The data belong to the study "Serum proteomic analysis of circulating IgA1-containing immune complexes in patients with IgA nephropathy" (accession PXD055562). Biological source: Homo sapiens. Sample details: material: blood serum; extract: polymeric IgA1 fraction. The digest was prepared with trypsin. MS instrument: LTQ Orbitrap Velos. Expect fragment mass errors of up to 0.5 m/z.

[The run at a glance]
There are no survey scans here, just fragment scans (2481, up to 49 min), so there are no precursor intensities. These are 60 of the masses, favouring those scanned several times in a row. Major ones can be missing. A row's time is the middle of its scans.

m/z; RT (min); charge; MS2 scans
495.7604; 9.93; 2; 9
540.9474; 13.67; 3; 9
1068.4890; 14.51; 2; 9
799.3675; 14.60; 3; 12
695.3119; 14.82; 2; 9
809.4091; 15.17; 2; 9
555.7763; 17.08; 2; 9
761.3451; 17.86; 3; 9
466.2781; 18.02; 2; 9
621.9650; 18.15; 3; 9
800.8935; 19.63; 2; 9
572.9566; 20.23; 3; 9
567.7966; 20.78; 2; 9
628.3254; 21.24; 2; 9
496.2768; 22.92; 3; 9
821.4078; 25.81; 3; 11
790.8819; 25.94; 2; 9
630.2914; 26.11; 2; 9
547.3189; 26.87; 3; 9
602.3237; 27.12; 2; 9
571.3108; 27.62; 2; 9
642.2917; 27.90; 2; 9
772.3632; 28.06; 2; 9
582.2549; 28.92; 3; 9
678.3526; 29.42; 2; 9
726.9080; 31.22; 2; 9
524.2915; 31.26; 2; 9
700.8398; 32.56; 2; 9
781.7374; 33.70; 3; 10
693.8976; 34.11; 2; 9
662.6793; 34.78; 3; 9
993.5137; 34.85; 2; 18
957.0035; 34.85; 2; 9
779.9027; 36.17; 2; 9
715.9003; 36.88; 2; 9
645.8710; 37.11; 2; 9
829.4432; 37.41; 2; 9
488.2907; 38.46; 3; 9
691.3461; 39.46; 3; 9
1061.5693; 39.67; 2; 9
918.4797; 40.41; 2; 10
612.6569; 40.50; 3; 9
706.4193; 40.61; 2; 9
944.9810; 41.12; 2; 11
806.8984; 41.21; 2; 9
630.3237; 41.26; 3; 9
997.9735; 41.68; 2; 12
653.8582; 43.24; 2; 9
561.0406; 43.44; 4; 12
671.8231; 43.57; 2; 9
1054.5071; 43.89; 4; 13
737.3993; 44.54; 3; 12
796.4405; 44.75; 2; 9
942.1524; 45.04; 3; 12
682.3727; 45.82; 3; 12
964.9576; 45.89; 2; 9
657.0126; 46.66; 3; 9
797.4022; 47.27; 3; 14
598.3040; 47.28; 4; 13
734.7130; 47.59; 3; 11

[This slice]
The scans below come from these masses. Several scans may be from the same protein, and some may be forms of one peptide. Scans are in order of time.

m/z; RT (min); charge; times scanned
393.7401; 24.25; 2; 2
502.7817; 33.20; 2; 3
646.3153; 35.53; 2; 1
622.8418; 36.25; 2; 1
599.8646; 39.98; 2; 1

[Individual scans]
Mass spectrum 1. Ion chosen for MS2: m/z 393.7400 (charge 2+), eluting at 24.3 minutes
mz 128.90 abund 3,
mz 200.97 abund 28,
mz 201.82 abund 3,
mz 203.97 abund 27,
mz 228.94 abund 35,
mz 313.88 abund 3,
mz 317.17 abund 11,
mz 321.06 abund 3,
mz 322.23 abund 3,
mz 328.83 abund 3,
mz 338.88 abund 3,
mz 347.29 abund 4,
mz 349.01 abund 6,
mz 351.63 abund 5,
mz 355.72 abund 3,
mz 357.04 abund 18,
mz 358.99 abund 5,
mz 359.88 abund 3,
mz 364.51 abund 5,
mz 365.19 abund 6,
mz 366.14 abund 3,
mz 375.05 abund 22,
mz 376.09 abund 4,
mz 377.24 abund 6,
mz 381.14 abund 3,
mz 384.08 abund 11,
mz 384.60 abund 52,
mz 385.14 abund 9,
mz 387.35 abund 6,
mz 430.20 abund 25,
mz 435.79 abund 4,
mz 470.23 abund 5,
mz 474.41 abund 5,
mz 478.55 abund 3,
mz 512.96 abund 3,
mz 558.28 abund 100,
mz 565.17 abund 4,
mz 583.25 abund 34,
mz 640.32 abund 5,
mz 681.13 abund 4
Fragment assignments:
- y2 +GK, 203.97
- y3 +L, 317.17
- y4 +L, 430.20
- y5 +Q, 558.28
- b2 +DL, 228.94
- b3 +Q, 357.04
- b4 +L, 470.23
- b5 +L, 583.25
- b6 +G, 640.32
- b5-18, 565.17
- a2, 200.97
- precursor-18(2+), 384.60
Potential peptides: {"DLQLLGK": "very strong, 98%"}
Source protein: Apolipoprotein B-100 (APOB, P04114)

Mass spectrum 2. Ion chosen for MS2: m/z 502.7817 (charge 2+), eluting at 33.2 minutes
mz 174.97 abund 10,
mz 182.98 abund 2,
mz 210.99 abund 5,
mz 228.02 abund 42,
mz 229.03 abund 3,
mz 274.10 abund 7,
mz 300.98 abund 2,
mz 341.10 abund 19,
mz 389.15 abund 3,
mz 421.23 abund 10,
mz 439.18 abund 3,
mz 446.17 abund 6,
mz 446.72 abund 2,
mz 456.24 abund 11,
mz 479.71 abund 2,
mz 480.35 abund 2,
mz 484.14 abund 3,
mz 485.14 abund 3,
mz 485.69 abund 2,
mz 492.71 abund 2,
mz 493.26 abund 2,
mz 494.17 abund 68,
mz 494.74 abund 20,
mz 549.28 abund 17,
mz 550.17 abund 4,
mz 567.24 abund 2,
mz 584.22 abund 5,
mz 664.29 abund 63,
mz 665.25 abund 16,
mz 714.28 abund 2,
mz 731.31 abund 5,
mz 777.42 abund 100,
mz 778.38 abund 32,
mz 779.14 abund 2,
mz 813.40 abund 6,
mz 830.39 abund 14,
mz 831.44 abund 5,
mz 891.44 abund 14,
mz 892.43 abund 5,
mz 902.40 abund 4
Fragment assignments:
- y1 +R, 174.97
- y2 +V, 274.10
- y3 +F, 421.23
- y4 +Q, 549.28
- y5 +D, 664.29
- y6 +I, 777.42
- y6(2+), 389.15
- y7 +N, 891.44
- y7(2+), 446.17
- b2 +IN, 228.02
- b3 +I, 341.10
- b4 +D, 456.24
- b5 +Q, 584.22
- b6 +F, 731.31
- b7 +V, 830.39
- b2-17, 210.99
- b4-17, 439.18
- b5-17, 567.24
- b6-17, 714.28
- b7-17, 813.40
- precursor-18(2+), 494.17
- precursor-17(2+), 494.74
- y4+i, 550.17
- y5+i, 665.25
- y6+i, 778.38
- b7+i, 831.44
- y7+i, 892.43
Potential peptides: {"INIDQFVR": "very strong, 99%"}
Source protein: Apolipoprotein B-100 (APOB, P04114)

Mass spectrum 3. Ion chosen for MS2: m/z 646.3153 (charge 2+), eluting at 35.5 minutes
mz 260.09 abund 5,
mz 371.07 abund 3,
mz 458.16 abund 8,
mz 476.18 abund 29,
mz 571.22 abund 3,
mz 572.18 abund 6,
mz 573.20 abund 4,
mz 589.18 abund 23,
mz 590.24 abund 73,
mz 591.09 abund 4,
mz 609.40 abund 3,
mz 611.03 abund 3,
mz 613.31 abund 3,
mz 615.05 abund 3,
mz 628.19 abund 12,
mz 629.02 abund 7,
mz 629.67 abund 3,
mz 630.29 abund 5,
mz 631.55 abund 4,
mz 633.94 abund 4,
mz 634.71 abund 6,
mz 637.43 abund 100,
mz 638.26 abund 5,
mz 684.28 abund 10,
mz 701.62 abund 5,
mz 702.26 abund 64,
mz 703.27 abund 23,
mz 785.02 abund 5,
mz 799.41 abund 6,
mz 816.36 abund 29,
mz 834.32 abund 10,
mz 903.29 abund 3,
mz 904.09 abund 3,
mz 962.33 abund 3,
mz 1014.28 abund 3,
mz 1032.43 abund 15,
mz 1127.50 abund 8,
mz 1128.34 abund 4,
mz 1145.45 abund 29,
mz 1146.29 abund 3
Fragment assignments:
- y2 +LQ, 260.09
- y4 +SE, 476.18
- y5 +N, 590.24
- y6 +L, 703.27
- y7 +M, 834.32
- y8 +Q, 962.33
- b5, 589.18
- b6 +L, 702.26
- b7 +N, 816.36
- b8 +S, 903.29
- b9 +E, 1032.43
- b10 +L, 1145.45
- y3-18, 371.07
- b5-18, 571.22
- b6-18, 684.28
- b7-17, 799.41
- b10-18, 1127.50
- precursor-18(2+), 637.43
- y5+i, 591.09
- b10-18+i, 1128.34
- b10+i, 1146.29
Potential peptides: {"TIDQMLNSELQ": "very strong, 99%"}
Source protein: Apolipoprotein B-100 (APOB, P04114)

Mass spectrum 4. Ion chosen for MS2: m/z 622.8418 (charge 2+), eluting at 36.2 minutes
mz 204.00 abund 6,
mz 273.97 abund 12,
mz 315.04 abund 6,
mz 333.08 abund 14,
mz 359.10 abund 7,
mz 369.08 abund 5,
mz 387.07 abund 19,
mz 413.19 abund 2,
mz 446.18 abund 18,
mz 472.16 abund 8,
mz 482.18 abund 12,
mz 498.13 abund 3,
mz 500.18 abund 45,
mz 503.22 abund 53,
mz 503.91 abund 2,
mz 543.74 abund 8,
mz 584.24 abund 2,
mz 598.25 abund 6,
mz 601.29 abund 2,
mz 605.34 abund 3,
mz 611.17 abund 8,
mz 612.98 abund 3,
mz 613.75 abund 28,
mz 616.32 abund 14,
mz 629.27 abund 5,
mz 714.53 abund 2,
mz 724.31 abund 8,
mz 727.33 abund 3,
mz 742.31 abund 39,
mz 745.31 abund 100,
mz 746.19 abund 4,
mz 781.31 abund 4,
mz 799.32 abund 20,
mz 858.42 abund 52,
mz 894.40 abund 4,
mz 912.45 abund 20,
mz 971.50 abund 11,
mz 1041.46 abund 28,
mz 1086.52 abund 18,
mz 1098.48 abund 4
Fragment assignments:
- y2 +GK, 204.00
- y3 +E, 333.08
- y4 +L, 446.18
- y5 +G, 503.22
- y6 +I, 616.32
- y7 +E, 745.31
- y8 +I, 858.42
- y9 +L, 971.50
- y10 +D, 1086.52
- y10(2+), 543.74
- b3 +SAD, 273.97
- b4 +L, 387.07
- b5 +I, 500.18
- b6 +E, 629.27
- b7 +I, 742.31
- b8 +G, 799.32
- b9 +L, 912.45
- b10 +E, 1041.46
- b11 +G, 1098.48
- y3-18, 315.04
- y6-18, 598.25
- y7-18, 727.33
- b4-18, 369.08
- b5-18, 482.18
- b6-18, 611.17
- b7-18, 724.31
- b8-18, 781.31
- b9-18, 894.40
- a4, 359.10
- a5, 472.16
- a6, 601.29
- precursor-18(2+), 613.75
- y7+i, 746.19
Potential peptides: {"SADLIEIGLEGK": "very strong, 99%"}
Source protein: Apolipoprotein B-100 (APOB, P04114)

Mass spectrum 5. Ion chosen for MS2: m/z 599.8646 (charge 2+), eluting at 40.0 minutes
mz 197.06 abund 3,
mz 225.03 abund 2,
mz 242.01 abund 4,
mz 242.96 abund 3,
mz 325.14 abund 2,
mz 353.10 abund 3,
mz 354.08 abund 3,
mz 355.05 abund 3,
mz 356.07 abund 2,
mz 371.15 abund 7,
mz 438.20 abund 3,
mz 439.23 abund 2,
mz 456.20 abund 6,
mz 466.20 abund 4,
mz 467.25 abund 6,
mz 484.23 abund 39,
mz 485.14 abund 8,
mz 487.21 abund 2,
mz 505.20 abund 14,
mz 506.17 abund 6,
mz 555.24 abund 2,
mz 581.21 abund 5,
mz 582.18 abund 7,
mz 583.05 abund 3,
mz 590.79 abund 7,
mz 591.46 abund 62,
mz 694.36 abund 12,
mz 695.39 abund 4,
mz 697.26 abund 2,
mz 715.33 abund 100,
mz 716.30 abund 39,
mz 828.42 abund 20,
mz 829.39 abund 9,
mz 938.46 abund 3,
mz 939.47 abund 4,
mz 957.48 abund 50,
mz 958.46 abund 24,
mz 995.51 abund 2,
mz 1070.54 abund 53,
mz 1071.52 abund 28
Fragment assignments:
- y5, 505.20
- y7 +PL, 715.33
- y8 +I, 828.42
- y9 +E, 957.48
- y10 +I, 1070.54
- b2 +KI, 242.01
- b3 +E, 371.15
- b4 +I, 484.23
- b5 +P, 581.21
- b6 +L, 694.36
- b8 +PF, 938.46
- b9 +G, 995.51
- y5-18, 487.21
- y7-18, 697.26
- y9-18, 939.47
- b2-17, 225.03
- b3-18, 353.10
- b4-18, 466.20
- b4-17, 467.25
- a4, 456.20
- precursor-18(2+), 590.79
- b4+i, 485.14
- y5+i, 506.17
- b6+i, 695.39
- y7+i, 716.30
- y8+i, 829.39
- y9+i, 958.46
- y10+i, 1071.52
Potential peptides: {"KIEIPLPFGGK": "very strong, 99%"}
Source protein: Apolipoprotein B-100 (APOB, P04114)

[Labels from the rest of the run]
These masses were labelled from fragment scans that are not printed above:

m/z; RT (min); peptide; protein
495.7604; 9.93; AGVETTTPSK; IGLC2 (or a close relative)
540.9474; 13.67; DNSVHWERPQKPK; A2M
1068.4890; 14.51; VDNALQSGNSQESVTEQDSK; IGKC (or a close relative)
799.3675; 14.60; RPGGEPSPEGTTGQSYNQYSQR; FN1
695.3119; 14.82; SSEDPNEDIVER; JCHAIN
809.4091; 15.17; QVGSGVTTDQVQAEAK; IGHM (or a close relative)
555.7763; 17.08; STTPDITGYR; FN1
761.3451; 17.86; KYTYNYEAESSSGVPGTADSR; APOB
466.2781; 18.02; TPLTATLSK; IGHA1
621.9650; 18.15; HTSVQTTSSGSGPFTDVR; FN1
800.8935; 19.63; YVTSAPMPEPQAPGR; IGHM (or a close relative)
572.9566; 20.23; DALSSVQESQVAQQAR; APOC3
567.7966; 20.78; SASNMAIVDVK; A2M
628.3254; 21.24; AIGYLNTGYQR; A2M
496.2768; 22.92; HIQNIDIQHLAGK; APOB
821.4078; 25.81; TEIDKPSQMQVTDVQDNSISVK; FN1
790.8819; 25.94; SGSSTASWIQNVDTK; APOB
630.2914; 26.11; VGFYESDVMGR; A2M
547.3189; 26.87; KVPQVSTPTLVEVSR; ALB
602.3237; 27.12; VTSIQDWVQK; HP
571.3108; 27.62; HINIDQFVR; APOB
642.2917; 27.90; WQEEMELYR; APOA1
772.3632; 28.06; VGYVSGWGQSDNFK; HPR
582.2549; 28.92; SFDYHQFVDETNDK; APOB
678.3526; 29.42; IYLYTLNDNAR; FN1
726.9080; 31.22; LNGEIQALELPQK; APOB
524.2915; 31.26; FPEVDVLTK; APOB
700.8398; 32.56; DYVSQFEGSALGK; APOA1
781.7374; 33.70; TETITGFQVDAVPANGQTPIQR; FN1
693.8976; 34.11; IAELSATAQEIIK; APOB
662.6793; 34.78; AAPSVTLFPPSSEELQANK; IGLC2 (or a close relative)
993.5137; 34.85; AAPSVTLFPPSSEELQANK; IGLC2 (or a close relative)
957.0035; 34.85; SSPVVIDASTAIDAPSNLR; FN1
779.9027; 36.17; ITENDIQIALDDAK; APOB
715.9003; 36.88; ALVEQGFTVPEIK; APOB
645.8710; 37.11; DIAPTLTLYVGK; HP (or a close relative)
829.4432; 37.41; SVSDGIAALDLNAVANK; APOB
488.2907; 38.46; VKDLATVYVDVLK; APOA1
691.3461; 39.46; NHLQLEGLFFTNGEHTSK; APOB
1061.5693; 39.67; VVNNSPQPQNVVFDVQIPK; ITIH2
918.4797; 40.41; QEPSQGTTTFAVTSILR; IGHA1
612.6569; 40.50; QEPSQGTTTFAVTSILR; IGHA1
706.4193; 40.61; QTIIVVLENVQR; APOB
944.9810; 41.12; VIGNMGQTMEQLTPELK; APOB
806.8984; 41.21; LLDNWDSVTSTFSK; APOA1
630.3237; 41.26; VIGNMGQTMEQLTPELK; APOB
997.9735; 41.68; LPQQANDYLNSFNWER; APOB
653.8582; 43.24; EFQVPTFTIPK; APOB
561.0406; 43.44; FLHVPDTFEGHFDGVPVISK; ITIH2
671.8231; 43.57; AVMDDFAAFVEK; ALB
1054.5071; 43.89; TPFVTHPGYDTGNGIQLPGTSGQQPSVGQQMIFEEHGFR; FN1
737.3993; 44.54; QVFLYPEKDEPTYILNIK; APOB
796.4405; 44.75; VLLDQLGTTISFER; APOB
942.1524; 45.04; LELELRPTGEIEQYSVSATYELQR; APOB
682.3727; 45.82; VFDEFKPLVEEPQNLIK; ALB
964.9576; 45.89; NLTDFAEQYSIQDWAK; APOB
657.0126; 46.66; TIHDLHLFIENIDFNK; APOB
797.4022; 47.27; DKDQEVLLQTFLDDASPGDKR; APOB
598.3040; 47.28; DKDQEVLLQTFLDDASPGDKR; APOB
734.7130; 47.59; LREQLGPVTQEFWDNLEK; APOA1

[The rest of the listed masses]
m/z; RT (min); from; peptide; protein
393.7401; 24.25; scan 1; DLQLLGK; APOB
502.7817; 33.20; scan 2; INIDQFVR; APOB
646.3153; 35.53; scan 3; TIDQMLNSELQ; APOB
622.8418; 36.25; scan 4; SADLIEIGLEGK; APOB
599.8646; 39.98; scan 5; KIEIPLPFGGK; APOB

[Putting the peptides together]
- Scans 1, 2, 3, 4 and 5: 5 peptides of Apolipoprotein B-100 (APOB, P04114). These scans cover residues 684-695, 791-797, 1295-1305, 2102-2109 and 2675-2685 of its 4563 residues.